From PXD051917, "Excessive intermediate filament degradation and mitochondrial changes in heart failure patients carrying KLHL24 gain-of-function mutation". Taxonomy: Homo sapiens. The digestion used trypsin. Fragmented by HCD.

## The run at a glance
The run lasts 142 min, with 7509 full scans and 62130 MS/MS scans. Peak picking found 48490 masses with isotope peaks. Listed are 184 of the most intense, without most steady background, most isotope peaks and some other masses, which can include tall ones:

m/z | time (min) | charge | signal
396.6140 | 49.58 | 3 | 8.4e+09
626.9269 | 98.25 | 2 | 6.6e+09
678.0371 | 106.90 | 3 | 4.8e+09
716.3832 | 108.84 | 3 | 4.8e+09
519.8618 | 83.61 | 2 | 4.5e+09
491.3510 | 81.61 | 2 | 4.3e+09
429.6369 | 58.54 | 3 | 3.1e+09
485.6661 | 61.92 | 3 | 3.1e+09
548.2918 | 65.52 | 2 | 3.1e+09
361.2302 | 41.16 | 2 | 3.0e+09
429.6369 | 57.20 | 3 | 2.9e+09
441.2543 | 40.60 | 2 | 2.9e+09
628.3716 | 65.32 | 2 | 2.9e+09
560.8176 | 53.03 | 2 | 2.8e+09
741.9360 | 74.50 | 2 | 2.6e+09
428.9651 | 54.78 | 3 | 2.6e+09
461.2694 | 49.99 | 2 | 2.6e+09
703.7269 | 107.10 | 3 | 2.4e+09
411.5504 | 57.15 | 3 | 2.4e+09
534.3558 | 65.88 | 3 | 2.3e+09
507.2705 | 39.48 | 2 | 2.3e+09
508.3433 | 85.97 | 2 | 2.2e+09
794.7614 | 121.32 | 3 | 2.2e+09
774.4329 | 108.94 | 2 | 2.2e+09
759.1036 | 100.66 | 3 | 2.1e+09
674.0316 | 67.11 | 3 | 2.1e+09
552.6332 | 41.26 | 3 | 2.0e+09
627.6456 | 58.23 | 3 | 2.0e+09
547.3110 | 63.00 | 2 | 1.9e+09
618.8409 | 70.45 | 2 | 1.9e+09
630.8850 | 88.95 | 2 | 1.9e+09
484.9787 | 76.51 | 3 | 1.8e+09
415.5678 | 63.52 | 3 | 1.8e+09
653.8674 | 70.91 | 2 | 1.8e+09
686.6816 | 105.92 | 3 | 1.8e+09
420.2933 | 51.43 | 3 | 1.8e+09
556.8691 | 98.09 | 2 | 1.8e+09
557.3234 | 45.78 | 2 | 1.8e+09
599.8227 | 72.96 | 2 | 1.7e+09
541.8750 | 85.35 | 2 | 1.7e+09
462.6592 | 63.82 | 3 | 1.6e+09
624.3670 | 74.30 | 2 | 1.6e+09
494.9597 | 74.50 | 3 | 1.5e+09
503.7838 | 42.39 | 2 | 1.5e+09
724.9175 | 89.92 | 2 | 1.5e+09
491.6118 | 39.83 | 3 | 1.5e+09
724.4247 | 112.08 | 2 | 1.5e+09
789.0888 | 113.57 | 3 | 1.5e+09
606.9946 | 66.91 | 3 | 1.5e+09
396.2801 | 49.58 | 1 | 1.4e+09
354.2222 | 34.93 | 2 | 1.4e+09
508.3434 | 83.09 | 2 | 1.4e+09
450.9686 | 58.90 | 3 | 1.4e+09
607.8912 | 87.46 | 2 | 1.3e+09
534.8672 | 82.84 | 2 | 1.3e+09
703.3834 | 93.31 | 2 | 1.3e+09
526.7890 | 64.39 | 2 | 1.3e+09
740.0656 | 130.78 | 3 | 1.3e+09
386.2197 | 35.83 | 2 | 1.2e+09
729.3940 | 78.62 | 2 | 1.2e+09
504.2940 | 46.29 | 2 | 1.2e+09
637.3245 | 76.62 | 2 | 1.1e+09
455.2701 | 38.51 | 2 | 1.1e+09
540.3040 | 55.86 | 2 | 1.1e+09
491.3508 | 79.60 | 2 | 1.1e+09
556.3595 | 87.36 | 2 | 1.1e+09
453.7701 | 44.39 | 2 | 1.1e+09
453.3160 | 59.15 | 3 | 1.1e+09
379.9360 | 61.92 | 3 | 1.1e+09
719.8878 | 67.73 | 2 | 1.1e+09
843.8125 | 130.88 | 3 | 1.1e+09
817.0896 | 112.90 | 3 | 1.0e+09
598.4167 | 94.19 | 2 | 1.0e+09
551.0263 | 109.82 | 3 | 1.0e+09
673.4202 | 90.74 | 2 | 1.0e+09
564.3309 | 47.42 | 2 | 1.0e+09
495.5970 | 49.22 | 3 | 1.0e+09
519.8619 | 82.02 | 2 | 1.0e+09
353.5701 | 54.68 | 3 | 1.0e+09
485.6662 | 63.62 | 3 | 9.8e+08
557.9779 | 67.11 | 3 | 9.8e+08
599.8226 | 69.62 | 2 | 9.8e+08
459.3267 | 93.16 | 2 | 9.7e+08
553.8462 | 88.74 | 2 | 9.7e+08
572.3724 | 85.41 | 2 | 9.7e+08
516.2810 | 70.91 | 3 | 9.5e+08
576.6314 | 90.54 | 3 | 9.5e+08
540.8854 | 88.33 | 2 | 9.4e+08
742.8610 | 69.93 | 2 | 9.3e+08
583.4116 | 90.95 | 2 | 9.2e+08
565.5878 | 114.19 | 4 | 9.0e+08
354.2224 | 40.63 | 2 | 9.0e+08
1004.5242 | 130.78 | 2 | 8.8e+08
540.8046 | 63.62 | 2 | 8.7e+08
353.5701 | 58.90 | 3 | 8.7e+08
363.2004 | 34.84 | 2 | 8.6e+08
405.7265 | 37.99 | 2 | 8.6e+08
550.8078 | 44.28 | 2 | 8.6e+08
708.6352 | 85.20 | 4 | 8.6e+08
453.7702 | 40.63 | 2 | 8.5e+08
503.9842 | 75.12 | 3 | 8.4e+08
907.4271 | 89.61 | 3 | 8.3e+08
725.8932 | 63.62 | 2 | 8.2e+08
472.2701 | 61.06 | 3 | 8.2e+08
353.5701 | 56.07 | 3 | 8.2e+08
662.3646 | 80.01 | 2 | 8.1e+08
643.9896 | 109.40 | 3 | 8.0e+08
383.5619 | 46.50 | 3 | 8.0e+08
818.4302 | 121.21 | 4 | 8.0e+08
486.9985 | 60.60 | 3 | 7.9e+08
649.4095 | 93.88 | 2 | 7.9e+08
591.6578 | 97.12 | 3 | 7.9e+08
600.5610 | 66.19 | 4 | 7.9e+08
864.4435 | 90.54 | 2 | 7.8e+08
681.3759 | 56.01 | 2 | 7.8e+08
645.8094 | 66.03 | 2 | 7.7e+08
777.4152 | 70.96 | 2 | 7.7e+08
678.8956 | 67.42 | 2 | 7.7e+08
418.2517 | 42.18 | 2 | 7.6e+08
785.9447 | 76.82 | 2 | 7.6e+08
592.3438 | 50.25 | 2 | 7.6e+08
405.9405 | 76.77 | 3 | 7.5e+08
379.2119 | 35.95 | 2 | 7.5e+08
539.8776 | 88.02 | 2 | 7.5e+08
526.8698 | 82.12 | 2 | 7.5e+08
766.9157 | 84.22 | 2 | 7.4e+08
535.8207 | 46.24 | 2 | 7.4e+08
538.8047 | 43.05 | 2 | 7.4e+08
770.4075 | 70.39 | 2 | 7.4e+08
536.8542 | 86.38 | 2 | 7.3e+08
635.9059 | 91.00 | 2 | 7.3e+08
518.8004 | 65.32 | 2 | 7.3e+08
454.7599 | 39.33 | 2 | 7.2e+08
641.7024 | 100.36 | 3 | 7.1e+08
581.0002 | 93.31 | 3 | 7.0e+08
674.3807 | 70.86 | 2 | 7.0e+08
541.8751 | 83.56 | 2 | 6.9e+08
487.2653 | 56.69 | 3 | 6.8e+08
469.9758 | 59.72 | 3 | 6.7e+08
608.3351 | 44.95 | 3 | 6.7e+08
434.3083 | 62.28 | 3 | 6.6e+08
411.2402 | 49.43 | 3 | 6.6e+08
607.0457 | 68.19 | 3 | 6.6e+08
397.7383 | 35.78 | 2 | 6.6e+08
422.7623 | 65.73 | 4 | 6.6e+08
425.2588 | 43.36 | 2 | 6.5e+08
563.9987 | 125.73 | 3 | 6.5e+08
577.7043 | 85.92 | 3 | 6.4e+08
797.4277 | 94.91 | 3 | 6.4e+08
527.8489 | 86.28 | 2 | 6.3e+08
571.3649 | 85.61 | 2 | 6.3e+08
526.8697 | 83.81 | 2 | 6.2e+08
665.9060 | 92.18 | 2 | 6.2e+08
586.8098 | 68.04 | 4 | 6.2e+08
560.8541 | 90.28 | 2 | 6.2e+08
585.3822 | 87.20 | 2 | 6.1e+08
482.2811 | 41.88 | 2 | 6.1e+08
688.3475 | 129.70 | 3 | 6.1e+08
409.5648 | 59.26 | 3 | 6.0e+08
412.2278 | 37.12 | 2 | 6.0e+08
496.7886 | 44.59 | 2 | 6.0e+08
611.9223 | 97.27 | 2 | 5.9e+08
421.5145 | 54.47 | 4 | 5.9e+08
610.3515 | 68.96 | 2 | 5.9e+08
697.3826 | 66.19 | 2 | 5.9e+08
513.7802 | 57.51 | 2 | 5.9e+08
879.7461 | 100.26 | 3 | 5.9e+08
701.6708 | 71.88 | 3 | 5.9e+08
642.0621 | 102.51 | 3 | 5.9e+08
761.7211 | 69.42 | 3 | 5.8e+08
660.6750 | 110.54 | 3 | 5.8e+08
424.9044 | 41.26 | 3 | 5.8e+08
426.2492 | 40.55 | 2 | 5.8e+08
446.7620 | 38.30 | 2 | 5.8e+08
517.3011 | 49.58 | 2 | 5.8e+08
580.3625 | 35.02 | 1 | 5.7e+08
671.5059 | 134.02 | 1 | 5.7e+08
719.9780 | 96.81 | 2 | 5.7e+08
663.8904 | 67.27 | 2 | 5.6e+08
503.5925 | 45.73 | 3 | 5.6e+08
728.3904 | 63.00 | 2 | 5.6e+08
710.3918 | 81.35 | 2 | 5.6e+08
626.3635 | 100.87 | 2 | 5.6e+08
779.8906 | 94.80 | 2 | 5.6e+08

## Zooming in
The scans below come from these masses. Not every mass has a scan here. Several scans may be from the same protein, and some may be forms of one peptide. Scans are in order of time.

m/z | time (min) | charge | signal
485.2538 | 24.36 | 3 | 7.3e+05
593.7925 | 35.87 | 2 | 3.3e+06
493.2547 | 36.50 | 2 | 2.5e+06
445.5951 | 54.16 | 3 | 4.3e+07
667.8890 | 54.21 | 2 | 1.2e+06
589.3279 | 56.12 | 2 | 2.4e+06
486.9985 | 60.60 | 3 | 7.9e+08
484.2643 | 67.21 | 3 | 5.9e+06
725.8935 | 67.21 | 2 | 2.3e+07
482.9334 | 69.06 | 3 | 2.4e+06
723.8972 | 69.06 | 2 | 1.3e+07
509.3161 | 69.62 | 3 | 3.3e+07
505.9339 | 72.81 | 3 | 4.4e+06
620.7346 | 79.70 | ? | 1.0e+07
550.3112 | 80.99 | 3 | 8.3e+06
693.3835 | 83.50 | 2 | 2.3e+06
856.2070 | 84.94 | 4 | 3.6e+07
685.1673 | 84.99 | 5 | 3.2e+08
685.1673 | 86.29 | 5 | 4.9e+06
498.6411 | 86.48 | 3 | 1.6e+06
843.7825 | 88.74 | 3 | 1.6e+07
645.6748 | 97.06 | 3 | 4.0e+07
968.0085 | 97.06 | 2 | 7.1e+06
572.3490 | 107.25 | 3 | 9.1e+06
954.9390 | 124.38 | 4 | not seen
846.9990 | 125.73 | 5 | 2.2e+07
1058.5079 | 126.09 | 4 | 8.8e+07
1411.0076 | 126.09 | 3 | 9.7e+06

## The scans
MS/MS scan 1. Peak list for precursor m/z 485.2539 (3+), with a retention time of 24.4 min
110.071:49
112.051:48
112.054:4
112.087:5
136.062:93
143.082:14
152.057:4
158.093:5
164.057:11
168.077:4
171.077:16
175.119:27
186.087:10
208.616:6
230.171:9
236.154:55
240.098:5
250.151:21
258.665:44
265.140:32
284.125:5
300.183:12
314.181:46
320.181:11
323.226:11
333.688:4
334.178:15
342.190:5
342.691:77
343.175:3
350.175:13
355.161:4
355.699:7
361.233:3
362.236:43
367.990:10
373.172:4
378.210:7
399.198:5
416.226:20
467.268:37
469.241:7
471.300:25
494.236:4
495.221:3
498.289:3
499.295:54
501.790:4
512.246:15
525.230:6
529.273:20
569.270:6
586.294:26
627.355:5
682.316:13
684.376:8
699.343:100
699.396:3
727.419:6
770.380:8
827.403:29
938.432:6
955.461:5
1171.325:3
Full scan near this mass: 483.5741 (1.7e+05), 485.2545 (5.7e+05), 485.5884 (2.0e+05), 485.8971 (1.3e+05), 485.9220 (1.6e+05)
Likeliest peptide: (tmtpro)-GHQGAP(ox)GP(ox)P(ox)GAR (confidence 75%); or something else (confidence 25%)
Fragment assignments:
y1 175.119
y4 416.226
y4^2 208.616
y5 529.273
y5^2 265.140
y6 586.294
y7 699.343
y7^2 350.175
y8 770.380
y9 827.403
y10 955.461
b1 362.236
b2 499.295
b2^2 250.151
b3 627.355
b3^2 314.181
b4 684.376
b4^2 342.691
b5^2 378.210
y1-17 158.093
y4-17 399.198
y5-17 512.246
y6-17 569.270
y7-17 682.316
y10-17 938.432
b4-18^2 333.688
b4-17^2 334.178
a2 471.300
int P(ox)G-28 143.082
int P(ox)G 171.077
int QG 186.087
int P(ox)GP(ox) 284.125
int AP(ox)GP(ox) 355.161
int P(ox)GP(ox)P(ox)GA 525.230
Imm-H 110.071
Imm-R-17 112.087

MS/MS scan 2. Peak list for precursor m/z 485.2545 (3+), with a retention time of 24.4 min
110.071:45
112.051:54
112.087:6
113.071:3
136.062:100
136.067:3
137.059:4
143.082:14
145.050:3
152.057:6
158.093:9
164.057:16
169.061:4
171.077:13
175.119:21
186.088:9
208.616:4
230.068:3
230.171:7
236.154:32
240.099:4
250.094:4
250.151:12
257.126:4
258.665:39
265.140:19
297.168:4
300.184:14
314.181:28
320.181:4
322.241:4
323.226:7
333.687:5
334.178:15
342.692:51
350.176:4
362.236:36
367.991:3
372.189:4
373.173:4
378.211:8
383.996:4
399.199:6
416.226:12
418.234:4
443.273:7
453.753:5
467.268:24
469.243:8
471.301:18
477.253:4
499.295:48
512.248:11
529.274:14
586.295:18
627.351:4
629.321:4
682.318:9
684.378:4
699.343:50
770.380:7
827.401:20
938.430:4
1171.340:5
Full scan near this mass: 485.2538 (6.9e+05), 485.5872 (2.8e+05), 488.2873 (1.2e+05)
Likeliest peptide: (tmtpro)-GHQGAP(ox)GP(ox)P(ox)GAR (confidence 75%); or something else (confidence 25%)
Fragment assignments:
y1 175.119
y4 416.226
y4^2 208.616
y5 529.274
y5^2 265.140
y6 586.295
y7 699.343
y7^2 350.176
y8 770.380
y9 827.401
b1 362.236
b2 499.295
b2^2 250.151
b3 627.351
b3^2 314.181
b4 684.378
b4^2 342.692
b5^2 378.211
y1-17 158.093
y4-17 399.199
y5-17 512.248
y7-17 682.318
y10-17 938.430
b4-18^2 333.687
b4-17^2 334.178
a2 471.301
int P(ox)G-28 143.082
int P(ox)G 171.077
int QG 186.088
int QGA 257.126
Imm-H 110.071
Imm-R-17 112.087

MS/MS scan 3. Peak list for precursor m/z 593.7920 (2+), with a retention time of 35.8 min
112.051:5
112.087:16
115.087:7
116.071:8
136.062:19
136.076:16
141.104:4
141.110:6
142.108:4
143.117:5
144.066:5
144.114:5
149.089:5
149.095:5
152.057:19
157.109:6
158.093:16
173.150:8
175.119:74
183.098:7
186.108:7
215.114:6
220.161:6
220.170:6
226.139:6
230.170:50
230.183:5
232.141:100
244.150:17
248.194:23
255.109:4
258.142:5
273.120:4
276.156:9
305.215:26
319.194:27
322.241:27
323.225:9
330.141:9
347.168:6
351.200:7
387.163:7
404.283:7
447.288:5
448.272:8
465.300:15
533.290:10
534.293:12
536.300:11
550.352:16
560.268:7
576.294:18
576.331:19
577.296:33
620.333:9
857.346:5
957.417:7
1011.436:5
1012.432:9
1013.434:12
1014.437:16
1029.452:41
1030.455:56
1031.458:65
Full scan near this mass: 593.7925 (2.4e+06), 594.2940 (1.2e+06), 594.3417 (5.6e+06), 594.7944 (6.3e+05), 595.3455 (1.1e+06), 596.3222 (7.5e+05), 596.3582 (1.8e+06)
Likeliest peptide: (tmtpro)-GGGSGYGGDR (confidence 90%)
Fragment assignments:
y1 175.119
y3 347.168
b5 620.333
y1-18 157.109
y1-17 158.093
y2-17 273.120
y3-17 330.141
y4-17 387.163
Imm-R-17 112.087
Imm-Y 136.076
whole tag 305.215

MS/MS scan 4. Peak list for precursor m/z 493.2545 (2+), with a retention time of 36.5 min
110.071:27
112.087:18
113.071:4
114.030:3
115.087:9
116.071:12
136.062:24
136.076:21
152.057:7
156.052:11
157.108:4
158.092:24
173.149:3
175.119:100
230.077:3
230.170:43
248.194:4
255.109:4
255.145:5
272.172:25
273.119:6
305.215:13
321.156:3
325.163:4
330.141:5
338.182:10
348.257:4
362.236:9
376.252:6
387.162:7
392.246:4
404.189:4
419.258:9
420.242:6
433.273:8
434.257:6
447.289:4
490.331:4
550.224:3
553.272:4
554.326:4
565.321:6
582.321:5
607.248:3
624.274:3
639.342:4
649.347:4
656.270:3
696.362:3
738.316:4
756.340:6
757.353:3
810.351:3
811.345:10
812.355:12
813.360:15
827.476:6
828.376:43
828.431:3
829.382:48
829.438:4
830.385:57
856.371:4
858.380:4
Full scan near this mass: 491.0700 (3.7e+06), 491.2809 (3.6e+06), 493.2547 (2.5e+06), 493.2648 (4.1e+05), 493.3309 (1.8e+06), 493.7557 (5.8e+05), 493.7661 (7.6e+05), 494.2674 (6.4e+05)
Likeliest peptide: (tmtpro)-GGYGGDR (confidence 99%)
Fragment assignments:
y1 175.119
y4 404.189
y6 624.274
b1 362.236
b2 419.258
b3 582.321
b4 639.342
b5 696.362
y1-18 157.108
y1-17 158.092
y2-17 273.119
y3-17 330.141
y4-17 387.162
y5-17 550.224
y6-17 607.248
a3 554.326
int GGD 230.077
Imm-R-17 112.087
Imm-Y 136.076
whole tag 305.215

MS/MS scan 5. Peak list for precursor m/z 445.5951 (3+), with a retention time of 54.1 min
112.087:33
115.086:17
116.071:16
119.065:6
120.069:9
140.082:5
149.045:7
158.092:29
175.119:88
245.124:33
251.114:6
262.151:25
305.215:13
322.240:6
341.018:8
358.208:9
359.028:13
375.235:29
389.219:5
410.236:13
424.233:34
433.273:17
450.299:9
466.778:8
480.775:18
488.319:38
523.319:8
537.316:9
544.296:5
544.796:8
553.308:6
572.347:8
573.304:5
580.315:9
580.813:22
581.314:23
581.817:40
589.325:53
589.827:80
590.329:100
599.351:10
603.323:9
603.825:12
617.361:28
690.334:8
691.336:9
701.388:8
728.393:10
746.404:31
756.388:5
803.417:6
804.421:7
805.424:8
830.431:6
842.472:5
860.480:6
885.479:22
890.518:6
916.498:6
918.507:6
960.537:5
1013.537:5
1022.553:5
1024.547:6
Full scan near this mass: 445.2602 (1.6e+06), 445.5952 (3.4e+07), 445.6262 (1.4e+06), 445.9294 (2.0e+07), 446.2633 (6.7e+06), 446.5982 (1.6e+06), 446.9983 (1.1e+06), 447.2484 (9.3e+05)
Likeliest peptide: (tmtpro)-QREELLSR (confidence 99%)
Fragment assignments:
y1 175.119
y2 262.151
y3 375.235
y4 488.319
y5 617.361
y6 746.404
b1 433.273
b4^2 424.233
b5 960.537
b5^2 480.775
b6^2 537.316
y1-17 158.092
y2-17 245.124
y3-17 358.208
y5-18 599.351
y6-18 728.393
y7-17 885.479
b2-17 572.347
b3-17 701.388
b4-17 830.431
Imm-R-17 112.087
whole tag 305.215

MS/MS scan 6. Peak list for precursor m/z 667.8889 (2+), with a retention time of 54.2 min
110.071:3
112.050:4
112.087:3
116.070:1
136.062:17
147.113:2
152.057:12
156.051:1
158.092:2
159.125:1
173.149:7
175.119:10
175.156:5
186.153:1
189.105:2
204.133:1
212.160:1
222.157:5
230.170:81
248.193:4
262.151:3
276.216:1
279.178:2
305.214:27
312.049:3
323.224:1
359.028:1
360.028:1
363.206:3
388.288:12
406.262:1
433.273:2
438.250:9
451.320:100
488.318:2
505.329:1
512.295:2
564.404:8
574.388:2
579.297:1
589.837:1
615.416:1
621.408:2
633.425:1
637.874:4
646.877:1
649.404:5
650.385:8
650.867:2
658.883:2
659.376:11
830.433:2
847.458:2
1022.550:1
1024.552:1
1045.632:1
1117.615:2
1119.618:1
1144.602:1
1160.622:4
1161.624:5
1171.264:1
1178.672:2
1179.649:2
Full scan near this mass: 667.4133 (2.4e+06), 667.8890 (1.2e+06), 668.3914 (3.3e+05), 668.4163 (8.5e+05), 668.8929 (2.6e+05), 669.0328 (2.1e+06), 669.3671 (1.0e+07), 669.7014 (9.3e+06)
Same neutral mass as scan 5, at another charge and at about the same time. Shared peaks include scan 5's b1, y1, y2 and y4.
Likeliest peptide: (tmtpro)-QREELLSR (confidence 90%)
Fragment assignments:
y1 175.119
y2 262.151
y4 488.318
b1 433.273
b4 847.458
y1-17 158.092
b4-17 830.433
parent-18^2 658.883
parent-17^2 659.376
Imm-R-17 112.087
whole tag 305.214

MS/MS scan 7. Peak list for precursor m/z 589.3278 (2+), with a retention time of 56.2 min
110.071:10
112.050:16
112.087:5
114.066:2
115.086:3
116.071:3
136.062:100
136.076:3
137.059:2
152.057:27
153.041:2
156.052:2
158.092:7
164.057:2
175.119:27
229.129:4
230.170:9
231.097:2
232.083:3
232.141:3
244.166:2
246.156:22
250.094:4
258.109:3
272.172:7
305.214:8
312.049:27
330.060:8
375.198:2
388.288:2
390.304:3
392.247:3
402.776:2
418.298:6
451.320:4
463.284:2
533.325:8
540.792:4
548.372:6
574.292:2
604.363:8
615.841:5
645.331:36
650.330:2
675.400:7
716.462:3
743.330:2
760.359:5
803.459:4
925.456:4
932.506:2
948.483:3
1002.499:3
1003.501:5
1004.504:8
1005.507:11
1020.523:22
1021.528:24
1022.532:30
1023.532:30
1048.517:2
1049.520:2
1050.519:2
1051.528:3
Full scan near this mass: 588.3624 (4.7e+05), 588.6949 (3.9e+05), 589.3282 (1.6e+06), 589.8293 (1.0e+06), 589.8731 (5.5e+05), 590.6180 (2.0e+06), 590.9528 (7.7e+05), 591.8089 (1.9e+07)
Likeliest peptide: (tmtpro)-LDNVGEAR (confidence 95%)
Fragment assignments:
y1 175.119
y2 246.156
y3 375.198
y6 645.331
y7 760.359
b1 418.298
b2 533.325
b5 803.459
b6 932.506
y1-17 158.092
y2-17 229.129
y7-17 743.330
a1 390.304
int GEA 258.109
Imm-R-17 112.087
whole tag 305.214

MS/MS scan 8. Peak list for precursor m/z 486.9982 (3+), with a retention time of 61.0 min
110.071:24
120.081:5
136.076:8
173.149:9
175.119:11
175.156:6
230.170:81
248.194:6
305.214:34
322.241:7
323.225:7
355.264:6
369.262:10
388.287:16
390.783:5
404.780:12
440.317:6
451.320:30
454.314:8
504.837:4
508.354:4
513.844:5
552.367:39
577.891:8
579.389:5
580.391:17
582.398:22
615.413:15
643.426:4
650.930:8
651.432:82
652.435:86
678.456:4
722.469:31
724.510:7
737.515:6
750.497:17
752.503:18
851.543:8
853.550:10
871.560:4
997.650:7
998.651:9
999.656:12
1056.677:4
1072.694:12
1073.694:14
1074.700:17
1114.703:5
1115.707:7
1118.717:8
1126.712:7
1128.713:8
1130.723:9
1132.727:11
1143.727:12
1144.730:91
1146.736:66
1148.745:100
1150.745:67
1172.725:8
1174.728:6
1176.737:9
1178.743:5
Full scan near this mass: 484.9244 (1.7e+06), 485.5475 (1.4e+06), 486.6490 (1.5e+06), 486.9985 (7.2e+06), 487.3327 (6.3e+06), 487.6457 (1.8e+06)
Likeliest peptide: (tmtpro)-K(tmtpro)AHLILR (confidence 70%); or something else (confidence 30%)
Fragment assignments:
y1 175.119
y5 651.432
y6 722.469
b1 737.515
b1^2 369.262
b2^2 404.780
Imm-H 110.071
whole tag 305.214

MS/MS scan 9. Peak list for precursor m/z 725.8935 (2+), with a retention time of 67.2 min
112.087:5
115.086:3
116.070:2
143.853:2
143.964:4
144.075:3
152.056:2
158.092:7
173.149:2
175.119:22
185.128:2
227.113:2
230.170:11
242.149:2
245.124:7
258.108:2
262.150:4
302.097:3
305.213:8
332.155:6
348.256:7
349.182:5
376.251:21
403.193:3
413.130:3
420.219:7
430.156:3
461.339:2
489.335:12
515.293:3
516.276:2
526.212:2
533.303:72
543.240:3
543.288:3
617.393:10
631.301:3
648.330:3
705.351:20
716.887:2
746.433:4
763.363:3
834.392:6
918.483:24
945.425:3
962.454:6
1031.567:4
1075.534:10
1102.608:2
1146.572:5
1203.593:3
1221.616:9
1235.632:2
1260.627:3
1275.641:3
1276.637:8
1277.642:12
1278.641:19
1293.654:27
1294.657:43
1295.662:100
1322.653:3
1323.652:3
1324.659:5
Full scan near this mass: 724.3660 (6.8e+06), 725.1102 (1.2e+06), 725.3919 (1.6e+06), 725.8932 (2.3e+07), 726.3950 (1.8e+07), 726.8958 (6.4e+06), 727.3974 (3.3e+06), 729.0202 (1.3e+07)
Likeliest peptide: (tmtpro)-ALQEGDLASSR (confidence 99%)
Fragment assignments:
y1 175.119
y2 262.150
y3 349.182
y4 420.219
y5 533.303
y6 648.330
y7 705.351
y8 834.392
y9 962.454
y10 1075.534
b1 376.251
b2 489.335
b3 617.393
b4 746.433
b6 918.483
b7 1031.567
b8 1102.608
y1-17 158.092
y2-17 245.124
y3-17 332.155
y4-17 403.193
y5-18 515.293
y5-17 516.276
y6-17 631.301
y9-17 945.425
a1 348.256
a2 461.339
parent-18^2 716.887
int LA 185.128
int LQ 242.149
int QE 258.108
int EGD 302.097
int QEGD 430.156
Imm-R-17 112.087
whole tag 305.213

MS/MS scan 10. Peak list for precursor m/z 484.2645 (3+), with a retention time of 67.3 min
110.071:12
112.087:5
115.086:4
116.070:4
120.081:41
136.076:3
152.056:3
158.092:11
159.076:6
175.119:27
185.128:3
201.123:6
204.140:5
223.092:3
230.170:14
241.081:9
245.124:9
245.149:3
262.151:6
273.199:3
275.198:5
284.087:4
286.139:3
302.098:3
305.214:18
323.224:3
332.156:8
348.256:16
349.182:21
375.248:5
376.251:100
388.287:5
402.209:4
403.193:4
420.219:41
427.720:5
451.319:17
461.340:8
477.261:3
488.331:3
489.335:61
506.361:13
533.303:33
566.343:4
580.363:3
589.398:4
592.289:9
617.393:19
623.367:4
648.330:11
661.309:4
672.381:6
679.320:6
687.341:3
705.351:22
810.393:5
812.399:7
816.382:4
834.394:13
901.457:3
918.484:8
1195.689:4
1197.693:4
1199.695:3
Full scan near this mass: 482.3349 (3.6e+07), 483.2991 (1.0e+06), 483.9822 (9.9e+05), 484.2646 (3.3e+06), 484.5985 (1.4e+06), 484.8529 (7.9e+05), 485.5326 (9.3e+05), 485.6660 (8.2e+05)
The same neutral mass as scan 9, in a different charge state and at about the same time. The peaks in common include that scan's y1, y2, y3, y4, y5, y6, y7 and y8.
Likeliest peptide: (tmtpro)-ALQEGDLASSR (confidence 99%)
Fragment assignments:
y1 175.119
y2 262.151
y3 349.182
y4 420.219
y5 533.303
y6 648.330
y7 705.351
y8 834.394
b1 376.251
b2 489.335
b3 617.393
b6 918.484
y1-17 158.092
y2-17 245.124
y3-17 332.156
y4-18 402.209
y4-17 403.193
y7-18 687.341
y8-18 816.382
b6-17 901.457
a1 348.256
a2 461.340
a3 589.398
int AS 159.076
int LA 185.128
int EGD-18 284.087
int GDL 286.139
int EGD 302.098
Imm-R-17 112.087
whole tag 305.214

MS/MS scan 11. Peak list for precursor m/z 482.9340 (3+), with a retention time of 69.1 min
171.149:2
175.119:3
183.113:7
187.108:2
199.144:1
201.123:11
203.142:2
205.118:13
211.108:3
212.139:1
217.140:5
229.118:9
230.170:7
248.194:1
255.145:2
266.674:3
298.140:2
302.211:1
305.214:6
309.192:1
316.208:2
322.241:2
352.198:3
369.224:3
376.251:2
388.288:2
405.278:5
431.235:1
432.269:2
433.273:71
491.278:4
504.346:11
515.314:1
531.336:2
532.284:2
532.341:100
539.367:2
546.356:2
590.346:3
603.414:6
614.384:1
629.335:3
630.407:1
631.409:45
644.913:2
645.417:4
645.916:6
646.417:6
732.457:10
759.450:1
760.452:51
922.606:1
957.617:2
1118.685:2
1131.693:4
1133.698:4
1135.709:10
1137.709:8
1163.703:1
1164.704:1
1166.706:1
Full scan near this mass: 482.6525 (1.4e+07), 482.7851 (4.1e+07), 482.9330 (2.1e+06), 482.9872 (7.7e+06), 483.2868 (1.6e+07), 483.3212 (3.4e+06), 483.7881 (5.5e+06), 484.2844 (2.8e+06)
Likeliest peptide: (tmtpro)-GEVLDPTAANR (confidence 90%)
Fragment assignments:
y1 175.119
y4 431.235
y5 532.284
y6 629.335
b2 491.278
b3 590.346
whole tag 305.214

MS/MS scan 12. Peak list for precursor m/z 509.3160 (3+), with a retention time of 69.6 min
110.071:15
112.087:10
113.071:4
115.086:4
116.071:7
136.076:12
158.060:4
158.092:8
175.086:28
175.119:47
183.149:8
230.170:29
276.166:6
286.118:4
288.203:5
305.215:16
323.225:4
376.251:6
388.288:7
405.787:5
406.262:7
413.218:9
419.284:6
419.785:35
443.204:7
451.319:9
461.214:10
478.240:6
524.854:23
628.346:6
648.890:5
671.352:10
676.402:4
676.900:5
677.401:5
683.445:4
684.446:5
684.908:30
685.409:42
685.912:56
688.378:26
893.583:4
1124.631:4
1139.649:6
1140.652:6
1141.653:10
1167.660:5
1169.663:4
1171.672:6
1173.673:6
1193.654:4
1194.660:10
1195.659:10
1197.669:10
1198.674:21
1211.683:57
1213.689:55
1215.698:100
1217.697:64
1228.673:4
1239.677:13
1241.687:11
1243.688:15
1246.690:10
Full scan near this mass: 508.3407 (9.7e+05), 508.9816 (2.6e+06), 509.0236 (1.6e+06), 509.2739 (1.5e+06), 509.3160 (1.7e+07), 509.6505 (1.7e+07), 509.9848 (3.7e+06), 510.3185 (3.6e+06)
Likeliest peptide: (tmtpro)-TK(tmtpro)REDIR (confidence 45%); or something else (confidence 55%)
Fragment assignments:
y1 175.119
y2 288.203
y5 688.378
b1 406.262
b2^2 419.785
y1-17 158.092
y5-17 671.352
Imm-R-17 112.087
whole tag 305.215

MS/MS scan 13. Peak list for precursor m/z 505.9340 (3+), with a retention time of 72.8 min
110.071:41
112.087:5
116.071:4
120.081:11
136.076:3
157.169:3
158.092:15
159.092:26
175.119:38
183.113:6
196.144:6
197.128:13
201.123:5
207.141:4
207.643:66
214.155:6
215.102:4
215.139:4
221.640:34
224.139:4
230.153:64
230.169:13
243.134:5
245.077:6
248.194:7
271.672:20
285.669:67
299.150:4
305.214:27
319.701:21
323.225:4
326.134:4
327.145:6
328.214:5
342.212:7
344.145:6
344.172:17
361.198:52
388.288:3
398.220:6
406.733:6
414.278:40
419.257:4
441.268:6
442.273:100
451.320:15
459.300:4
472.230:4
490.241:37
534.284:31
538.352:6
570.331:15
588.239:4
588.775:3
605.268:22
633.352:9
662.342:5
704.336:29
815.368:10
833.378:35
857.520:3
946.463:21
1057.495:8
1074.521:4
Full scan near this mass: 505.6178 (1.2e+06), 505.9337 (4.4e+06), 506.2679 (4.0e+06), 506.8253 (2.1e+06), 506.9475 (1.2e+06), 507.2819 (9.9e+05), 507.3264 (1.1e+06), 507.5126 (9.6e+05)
Likeliest peptide: (tmtpro)-HQLEVDEWR (confidence 99%)
Fragment assignments:
y1 175.119
y2 361.198
y3 490.241
y4 605.268
y5 704.336
y6 833.378
y7 946.463
y8 1074.521
b1 442.273
b1^2 221.640
b2 570.331
b2^2 285.669
b3^2 342.212
b4^2 406.733
y1-17 158.092
y2-17 344.172
y3-18 472.230
y4-17 588.239
y6-18 815.368
y8-17 1057.495
b4-17^2 398.220
b8-18^2 662.342
a1 414.278
int VD 215.102
int LE-28 215.139
int LE 243.134
int DE 245.077
int EVD-18 326.134
int EVD 344.145
Imm-H 110.071
Imm-R-17 112.087
Imm-W 159.092
whole tag 305.214

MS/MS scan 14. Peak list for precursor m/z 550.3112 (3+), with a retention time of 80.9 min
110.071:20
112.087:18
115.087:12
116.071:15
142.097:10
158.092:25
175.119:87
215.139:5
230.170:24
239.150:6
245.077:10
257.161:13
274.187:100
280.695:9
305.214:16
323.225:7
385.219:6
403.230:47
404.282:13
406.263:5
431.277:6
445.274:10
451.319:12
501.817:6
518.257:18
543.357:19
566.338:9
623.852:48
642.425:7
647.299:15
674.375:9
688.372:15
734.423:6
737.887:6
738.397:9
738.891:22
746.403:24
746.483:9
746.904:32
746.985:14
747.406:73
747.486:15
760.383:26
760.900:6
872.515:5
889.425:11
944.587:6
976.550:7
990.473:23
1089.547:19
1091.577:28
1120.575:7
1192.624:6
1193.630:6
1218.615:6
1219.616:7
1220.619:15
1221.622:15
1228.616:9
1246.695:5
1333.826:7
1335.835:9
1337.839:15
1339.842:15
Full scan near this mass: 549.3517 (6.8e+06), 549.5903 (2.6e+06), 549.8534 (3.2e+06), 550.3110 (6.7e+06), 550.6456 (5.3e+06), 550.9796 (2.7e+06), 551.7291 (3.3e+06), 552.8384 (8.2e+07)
Likeliest peptide: (tmtpro)-VRVTELEDEVR (confidence 99%)
Fragment assignments:
y1 175.119
y2 274.187
y3 403.230
y4 518.257
y5 647.299
y6 760.383
y7 889.425
y8 990.473
y9 1089.547
b1 404.282
b2^2 280.695
b5^2 445.274
b6^2 501.817
b7^2 566.338
b8 1246.695
b8^2 623.852
b9^2 688.372
y1-17 158.092
y2-17 257.161
y3-18 385.219
y10-17 1228.616
b2-17 543.357
b3-17 642.425
b5-17 872.515
int ED 245.077
Imm-R-17 112.087
whole tag 305.214

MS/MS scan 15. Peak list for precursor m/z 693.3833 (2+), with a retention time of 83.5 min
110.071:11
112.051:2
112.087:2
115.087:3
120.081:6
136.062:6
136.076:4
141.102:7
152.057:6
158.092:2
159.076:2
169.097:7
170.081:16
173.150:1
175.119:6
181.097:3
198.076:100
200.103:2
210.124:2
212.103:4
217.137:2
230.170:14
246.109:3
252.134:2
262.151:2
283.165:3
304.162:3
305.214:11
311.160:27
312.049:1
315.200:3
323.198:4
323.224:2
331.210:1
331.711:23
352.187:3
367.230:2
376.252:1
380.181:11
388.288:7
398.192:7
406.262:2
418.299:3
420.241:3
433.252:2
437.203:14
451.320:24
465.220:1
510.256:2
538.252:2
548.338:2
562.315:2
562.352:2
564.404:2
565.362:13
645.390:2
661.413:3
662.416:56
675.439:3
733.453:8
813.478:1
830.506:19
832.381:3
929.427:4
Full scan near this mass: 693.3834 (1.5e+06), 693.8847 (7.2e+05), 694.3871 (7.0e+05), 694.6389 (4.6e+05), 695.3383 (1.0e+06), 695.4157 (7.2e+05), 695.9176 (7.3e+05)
Likeliest peptide: no reliable match

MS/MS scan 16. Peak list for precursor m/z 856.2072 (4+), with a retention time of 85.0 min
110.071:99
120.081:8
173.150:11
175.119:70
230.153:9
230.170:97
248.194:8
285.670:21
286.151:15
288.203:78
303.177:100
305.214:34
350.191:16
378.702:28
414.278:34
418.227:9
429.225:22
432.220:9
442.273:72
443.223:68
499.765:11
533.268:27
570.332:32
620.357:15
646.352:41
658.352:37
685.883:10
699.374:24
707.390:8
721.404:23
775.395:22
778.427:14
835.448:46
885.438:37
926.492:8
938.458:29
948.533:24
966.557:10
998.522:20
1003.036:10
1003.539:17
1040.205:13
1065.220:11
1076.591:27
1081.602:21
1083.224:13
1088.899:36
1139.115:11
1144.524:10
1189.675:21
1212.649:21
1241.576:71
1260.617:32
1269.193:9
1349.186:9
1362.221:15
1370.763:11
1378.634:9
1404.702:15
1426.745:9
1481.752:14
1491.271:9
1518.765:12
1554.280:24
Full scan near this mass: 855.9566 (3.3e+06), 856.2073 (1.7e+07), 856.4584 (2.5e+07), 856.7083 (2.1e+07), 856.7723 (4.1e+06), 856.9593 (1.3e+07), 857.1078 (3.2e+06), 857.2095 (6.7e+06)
Likeliest peptide: (tmtpro)-HQEGEIFDTEK(tmtpro)EK(tmtpro)YEITEQR (confidence 99%)
Fragment assignments:
y1 175.119
y2 303.177
y3 432.220
y4 533.268
y5 646.352
y6 775.395
y7 938.458
y8 1370.763
y8^2 685.883
y10^2 966.557
y12^2 1081.602
y12^3 721.404
y13^2 1139.115
y14^2 1212.649
y15^2 1269.193
y17^2 1362.221
y18^2 1426.745
b1 442.273
b2 570.332
b2^2 285.670
b3 699.374
b3^2 350.191
b4^2 378.702
b5 885.438
b5^2 443.223
b6 998.522
b6^2 499.765
b8 1260.617
y2-17 286.151
a1 414.278
int DTEK(tmtpro) 778.427
Imm-H 110.071
Imm-F 120.081
whole tag 305.214

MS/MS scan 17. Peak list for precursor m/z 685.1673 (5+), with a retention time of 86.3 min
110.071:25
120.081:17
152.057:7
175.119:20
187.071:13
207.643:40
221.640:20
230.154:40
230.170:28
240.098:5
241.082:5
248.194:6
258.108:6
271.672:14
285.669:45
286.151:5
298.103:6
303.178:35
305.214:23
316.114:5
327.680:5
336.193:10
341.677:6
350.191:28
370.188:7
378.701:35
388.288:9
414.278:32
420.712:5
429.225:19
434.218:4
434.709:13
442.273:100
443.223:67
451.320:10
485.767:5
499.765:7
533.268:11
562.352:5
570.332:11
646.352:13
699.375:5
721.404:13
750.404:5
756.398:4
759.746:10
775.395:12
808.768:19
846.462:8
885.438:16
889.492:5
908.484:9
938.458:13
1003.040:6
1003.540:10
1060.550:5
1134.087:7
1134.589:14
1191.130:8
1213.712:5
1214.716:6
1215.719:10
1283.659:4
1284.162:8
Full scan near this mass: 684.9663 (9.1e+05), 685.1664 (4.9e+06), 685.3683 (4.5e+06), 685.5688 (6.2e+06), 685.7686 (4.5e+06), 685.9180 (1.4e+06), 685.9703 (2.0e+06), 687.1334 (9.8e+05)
Same neutral mass as scan 16, at another charge. The peaks in common include that scan's b6^2, y1, y2, y4, y5, y6, y7 and y12^3.
Likeliest peptide: (tmtpro)-HQEGEIFDTEK(tmtpro)EK(tmtpro)YEITEQR (confidence 99%)
Fragment assignments:
y1 175.119
y2 303.178
y4 533.268
y5 646.352
y6 775.395
y7 938.458
y9^2 750.404
y12^3 721.404
y13^3 759.746
y14^3 808.768
y15^3 846.462
y17^3 908.484
b1 442.273
b1^2 221.640
b2 570.332
b2^2 285.669
b3 699.375
b3^2 350.191
b4 756.398
b4^2 378.701
b5 885.438
b5^2 443.223
b6^2 499.765
y2-17 286.151
b3-17^2 341.677
b4-17^2 370.188
b5-18^2 434.218
b5-17^2 434.709
a1 414.278
int EG 187.071
int QE-18 240.098
int QE 258.108
int EGE-18 298.103
int EGE 316.114
int EK(tmtpro) 562.352
Imm-H 110.071
Imm-F 120.081
whole tag 305.214

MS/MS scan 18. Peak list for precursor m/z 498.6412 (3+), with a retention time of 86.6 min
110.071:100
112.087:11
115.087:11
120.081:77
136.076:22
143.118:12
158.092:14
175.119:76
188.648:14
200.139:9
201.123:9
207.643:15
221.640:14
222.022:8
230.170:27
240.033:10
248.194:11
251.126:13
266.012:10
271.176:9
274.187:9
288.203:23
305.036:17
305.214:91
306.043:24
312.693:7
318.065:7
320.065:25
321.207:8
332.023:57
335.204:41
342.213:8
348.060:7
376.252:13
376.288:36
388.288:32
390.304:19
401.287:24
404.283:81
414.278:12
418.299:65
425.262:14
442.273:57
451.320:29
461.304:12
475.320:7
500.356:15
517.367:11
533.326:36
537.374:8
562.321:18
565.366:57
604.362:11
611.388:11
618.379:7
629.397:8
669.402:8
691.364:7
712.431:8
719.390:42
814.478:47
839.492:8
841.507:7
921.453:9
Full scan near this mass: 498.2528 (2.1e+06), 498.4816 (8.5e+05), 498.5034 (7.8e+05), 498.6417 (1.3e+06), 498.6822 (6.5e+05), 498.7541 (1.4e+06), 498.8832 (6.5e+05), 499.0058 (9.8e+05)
Likeliest peptide: (tmtpro)-HINIFNK(tmtpro) (confidence 90%)
Fragment assignments:
y1 451.320
y2 565.366
y3 712.431
b1 442.273
b1^2 221.640
b3 669.402
b3^2 335.204
a1 414.278
Imm-H 110.071
Imm-F 120.081
whole tag 305.214

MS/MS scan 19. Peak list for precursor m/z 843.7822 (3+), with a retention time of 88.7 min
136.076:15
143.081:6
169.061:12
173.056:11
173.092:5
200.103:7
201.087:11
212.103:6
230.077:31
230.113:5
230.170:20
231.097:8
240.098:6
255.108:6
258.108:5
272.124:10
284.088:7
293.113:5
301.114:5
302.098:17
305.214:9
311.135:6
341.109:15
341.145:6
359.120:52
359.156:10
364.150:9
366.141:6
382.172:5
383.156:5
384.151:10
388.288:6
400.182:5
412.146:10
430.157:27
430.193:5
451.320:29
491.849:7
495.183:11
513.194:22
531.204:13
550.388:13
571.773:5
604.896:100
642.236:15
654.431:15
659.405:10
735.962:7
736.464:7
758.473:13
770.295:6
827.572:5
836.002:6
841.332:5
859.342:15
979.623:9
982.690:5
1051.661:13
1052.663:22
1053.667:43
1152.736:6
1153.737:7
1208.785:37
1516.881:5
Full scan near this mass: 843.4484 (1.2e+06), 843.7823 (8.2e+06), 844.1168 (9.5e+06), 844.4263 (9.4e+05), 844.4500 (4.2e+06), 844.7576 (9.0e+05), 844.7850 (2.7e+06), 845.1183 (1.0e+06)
Likeliest peptide: (ac)-SGDGATEQAAEYVPEK(tmtpro)VK(tmtpro) (confidence 99%)
Fragment assignments:
y1 451.320
y2 550.388
y3 982.690
y3^2 491.849
y5 1208.785
y5^2 604.896
y6^2 654.431
y7^2 735.962
y9^2 836.002
b3 302.098
b4 359.120
b5 430.157
b6 531.204
b9 859.342
b2-18 169.061
b3-18 284.088
b4-18 341.109
b5-18 412.146
b6-18 513.194
b7-18 642.236
b8-18 770.295
b9-18 841.332
int AA 143.081
int GD 173.056
int AT 173.092
int QA 200.103
int AE 201.087
int GAT-18 212.103
int GDG 230.077
int GAT 230.113
int TE 231.097
int EQ-18 240.098
int EQ 258.108
int AAE 272.124
int EY 293.113
int GDGA 301.114
int TEQ-18 341.145
int TEQ 359.156
int AEY 364.150
int EQAA 400.182
int ATEQ 430.193
int PEK(tmtpro) 659.405
int VPEK(tmtpro) 758.473
Imm-Y 136.076
whole tag 305.214
y7^2+i 736.464

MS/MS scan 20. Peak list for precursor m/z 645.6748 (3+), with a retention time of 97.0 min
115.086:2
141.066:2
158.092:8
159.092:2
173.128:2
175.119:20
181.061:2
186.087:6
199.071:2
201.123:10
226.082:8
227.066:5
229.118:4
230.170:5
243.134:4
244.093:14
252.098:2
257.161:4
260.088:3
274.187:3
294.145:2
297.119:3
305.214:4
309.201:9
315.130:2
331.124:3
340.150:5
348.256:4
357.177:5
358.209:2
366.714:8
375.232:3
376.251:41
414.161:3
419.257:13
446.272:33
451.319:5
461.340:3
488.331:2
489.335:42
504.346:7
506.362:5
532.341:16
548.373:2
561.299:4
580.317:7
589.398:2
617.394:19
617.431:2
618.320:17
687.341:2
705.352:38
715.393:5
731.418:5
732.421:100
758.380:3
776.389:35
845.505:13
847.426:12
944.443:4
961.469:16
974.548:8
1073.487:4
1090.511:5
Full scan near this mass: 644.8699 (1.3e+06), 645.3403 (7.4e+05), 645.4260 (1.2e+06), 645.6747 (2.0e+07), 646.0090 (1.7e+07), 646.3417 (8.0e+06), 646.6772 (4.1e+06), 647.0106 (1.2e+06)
Likeliest peptide: (tmtpro)-ALQDLENAASGDATVR (confidence 99%)
Fragment assignments:
y1 175.119
y2 274.187
y3 375.232
y4 446.272
y5 561.299
y6 618.320
y7 705.352
y8 776.389
y9 847.426
y10 961.469
y11 1090.511
b1 376.251
b2 489.335
b3 617.394
b4 732.421
b5 845.505
b6 974.548
y1-17 158.092
y2-17 257.161
y3-17 358.209
y7-18 687.341
y8-18 758.380
y10-17 944.443
y11-17 1073.487
b4-17 715.393
a1 348.256
a2 461.340
a3 589.398
int TV-28 173.128
int NA 186.087
int TV 201.123
int DL 229.118
int LE 243.134
int QD 244.093
int SGD 260.088
int ENA-18 297.119
int ENA 315.130
int ASGD 331.124
int LQD 357.177
whole tag 305.214

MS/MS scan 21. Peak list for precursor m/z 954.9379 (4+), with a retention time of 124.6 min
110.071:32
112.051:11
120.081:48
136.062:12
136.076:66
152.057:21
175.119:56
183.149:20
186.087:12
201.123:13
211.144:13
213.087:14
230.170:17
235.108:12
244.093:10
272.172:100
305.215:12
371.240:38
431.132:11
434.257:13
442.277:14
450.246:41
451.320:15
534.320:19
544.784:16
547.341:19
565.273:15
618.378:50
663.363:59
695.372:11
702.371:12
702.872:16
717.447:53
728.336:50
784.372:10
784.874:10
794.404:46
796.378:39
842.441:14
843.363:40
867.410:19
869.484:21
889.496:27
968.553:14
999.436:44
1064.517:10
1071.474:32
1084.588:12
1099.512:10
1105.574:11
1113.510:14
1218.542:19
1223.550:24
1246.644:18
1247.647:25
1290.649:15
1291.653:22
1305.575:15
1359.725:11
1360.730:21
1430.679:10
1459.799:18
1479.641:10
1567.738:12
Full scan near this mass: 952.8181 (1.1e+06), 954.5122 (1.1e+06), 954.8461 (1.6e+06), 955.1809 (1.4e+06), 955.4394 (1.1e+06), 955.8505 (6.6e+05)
Likeliest peptide: (tmtpro)-SAAEMYGSSFDLDYGFQRDYYDGMYSFPAR via the M+3 peak (confidence 55%); or (tmtpro)-AASESSLESSSSYNSETPSTPETSSTSLSTSC(cam)PR via the M+1 peak (confidence 10%); or (tmtpro)-SAAEMYGSSFDLDYGFQ(deam)RDYYDGMYSFPAR via the M+2 peak (confidence 5%); or something else (confidence 30%)
Fragment assignments (first sequence):
y1 175.119
b3 534.320
b4 663.363
b5 794.404
Imm-F 120.081
Imm-Y 136.076
whole tag 305.215

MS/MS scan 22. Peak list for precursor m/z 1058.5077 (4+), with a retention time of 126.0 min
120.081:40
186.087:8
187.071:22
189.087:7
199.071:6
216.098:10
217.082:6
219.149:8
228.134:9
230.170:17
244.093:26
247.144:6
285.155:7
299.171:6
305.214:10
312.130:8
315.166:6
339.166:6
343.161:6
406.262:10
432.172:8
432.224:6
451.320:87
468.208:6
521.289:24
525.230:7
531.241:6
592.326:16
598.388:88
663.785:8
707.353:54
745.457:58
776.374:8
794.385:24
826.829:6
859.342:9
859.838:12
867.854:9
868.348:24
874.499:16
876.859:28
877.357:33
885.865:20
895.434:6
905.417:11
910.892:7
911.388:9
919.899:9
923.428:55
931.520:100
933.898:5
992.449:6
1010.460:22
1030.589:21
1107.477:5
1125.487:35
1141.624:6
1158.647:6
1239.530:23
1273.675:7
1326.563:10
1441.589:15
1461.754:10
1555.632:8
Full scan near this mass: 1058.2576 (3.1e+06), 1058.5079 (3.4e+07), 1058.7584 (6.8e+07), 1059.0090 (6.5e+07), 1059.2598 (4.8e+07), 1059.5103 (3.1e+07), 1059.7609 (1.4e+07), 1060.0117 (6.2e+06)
Likeliest peptide: (tmtpro)-TDADSESDNSDNNTIFVQGLGEGVSTDQVGEFFK(tmtpro) (confidence 99%)
Fragment assignments:
y1 451.320
y2 598.388
y3 745.457
y4 874.499
y5 931.520
y6 1030.589
y7 1158.647
y8 1273.675
y10 1461.754
b1 406.262
b2 521.289
b3 592.326
b4 707.353
b5 794.385
b6 923.428
b7 1010.460
b8 1125.487
b9 1239.530
b10 1326.563
b11 1441.589
b12 1555.632
y7-17 1141.624
b5-18 776.374
b6-18 905.417
b7-18 992.449
b8-18 1107.477
a6 895.434
int QG 186.087
int DA 187.071
int ST 189.087
int SE-18 199.071
int NT 216.098
int SE 217.082
int FV-28 219.149
int VQ 228.134
int DQ 244.093
int FV 247.144
int VQG 285.155
int QGL 299.171
int DQV 343.161
int STDQ 432.172
int FVQG 432.224
Imm-F 120.081
whole tag 305.214

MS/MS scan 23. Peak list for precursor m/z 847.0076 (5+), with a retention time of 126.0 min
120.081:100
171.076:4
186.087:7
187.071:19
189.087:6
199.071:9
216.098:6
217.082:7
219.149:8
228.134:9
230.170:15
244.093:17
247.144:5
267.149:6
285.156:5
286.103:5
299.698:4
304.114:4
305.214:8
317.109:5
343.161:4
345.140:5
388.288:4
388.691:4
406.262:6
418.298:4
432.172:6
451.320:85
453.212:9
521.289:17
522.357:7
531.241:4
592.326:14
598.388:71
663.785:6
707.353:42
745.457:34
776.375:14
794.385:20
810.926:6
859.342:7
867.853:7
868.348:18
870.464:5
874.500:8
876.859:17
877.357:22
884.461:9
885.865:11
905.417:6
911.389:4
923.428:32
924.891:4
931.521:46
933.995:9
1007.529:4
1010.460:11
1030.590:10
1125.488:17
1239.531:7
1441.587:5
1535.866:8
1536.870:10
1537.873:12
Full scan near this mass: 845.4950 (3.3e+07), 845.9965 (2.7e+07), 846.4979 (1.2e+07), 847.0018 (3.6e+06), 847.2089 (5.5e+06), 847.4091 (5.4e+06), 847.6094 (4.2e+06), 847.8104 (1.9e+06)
Same neutral mass as scan 22, at another charge and at about the same time. Shared peaks include that scan's b9, b11, y1, y2, y3, y4, y5 and y6.
Likeliest peptide: (tmtpro)-TDADSESDNSDNNTIFVQGLGEGVSTDQVGEFFK(tmtpro) (confidence 90%)
Fragment assignments:
y1 451.320
y2 598.388
y2^2 299.698
y3 745.457
y4 874.500
y5 931.521
y6 1030.590
b1 406.262
b2 521.289
b3 592.326
b4 707.353
b5 794.385
b6 923.428
b7 1010.460
b8 1125.488
b9 1239.531
b11 1441.587
b5-18 776.375
b6-18 905.417
int ST-18 171.076
int QG 186.087
int DA 187.071
int ST 189.087
int SE-18 199.071
int NT 216.098
int SE 217.082
int FV-28 219.149
int VQ 228.134
int DQ 244.093
int FV 247.144
int VQG 285.156
int SES-18 286.103
int SES 304.114
int SDN 317.109
int DQV 343.161
int TDQ 345.140
int STDQ 432.172
Imm-F 120.081
whole tag 305.214

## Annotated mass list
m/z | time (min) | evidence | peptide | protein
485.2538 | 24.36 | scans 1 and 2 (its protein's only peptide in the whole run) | (tmtpro)-GHQGAP(ox)GP(ox)P(ox)GAR (uncertain) | COL22A1, if the peptide is right (rests on one peptide)
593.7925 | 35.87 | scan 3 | (tmtpro)-GGGSGYGGDR | TAF15
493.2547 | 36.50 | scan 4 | (tmtpro)-GGYGGDR | TAF15
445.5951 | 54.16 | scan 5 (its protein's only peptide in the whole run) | (tmtpro)-QREELLSR | GOSR2 (rests on one peptide)
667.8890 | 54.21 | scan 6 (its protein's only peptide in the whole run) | (tmtpro)-QREELLSR | GOSR2 (rests on one peptide)
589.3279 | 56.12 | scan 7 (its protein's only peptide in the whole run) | (tmtpro)-LDNVGEAR | KCNH1 (rests on one peptide)
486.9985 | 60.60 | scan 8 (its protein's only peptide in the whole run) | (tmtpro)-K(tmtpro)AHLILR (uncertain) | ASTN2, if the peptide is right (rests on one peptide)
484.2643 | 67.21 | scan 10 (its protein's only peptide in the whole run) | (tmtpro)-ALQEGDLASSR | EXOC1 (rests on one peptide)
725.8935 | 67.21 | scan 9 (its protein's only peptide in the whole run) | (tmtpro)-ALQEGDLASSR | EXOC1 (rests on one peptide)
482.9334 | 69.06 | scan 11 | (tmtpro)-GEVLDPTAANR | RUSF1
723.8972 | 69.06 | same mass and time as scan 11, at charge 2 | (tmtpro)-GEVLDPTAANR | RUSF1
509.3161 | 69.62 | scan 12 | (tmtpro)-TK(tmtpro)REDIR (only a guess) | SENP7, if the peptide is right
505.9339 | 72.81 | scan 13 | (tmtpro)-HQLEVDEWR | RUSF1
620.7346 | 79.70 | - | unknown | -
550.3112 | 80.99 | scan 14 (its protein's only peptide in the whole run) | (tmtpro)-VRVTELEDEVR | WDR18 (rests on one peptide)
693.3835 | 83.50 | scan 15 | unknown | -
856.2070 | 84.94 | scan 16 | (tmtpro)-HQEGEIFDTEK(tmtpro)EK(tmtpro)YEITEQR | RPL6
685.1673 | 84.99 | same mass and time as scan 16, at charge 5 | (tmtpro)-HQEGEIFDTEK(tmtpro)EK(tmtpro)YEITEQR | RPL6
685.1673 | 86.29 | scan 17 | (tmtpro)-HQEGEIFDTEK(tmtpro)EK(tmtpro)YEITEQR | RPL6
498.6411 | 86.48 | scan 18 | (tmtpro)-HINIFNK(tmtpro) | SENP7
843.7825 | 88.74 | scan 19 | (ac)-SGDGATEQAAEYVPEK(tmtpro)VK(tmtpro) | CSTF3
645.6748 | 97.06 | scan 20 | (tmtpro)-ALQDLENAASGDATVR | RPRD1B
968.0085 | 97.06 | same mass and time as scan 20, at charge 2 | (tmtpro)-ALQDLENAASGDATVR | RPRD1B
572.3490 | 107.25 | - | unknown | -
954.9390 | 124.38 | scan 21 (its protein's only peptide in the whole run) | (tmtpro)-SAAEMYGSSFDLDYGFQRDYYDGMYSFPAR via the M+3 peak (uncertain) | HNRNPCL1 (or a close relative), if the peptide is right (rests on one peptide)
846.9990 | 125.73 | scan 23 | (tmtpro)-TDADSESDNSDNNTIFVQGLGEGVSTDQVGEFFK(tmtpro) | TAF15
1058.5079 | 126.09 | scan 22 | (tmtpro)-TDADSESDNSDNNTIFVQGLGEGVSTDQVGEFFK(tmtpro) | TAF15
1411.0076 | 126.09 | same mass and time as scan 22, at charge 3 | (tmtpro)-TDADSESDNSDNNTIFVQGLGEGVSTDQVGEFFK(tmtpro) | TAF15

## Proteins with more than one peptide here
- Scans 3, 4, 22 and 23: 3 peptides of TATA-binding protein-associated factor 2N (TAF15, Q92804). These scans cover residues 222-255, 416-422 and 536-545 of its 592 residues.
- Scans 11 and 13: 2 peptides of RUS family member 1 (RUSF1, Q96GQ5). These scans cover residues 303-313 and 448-456 of its 468 residues.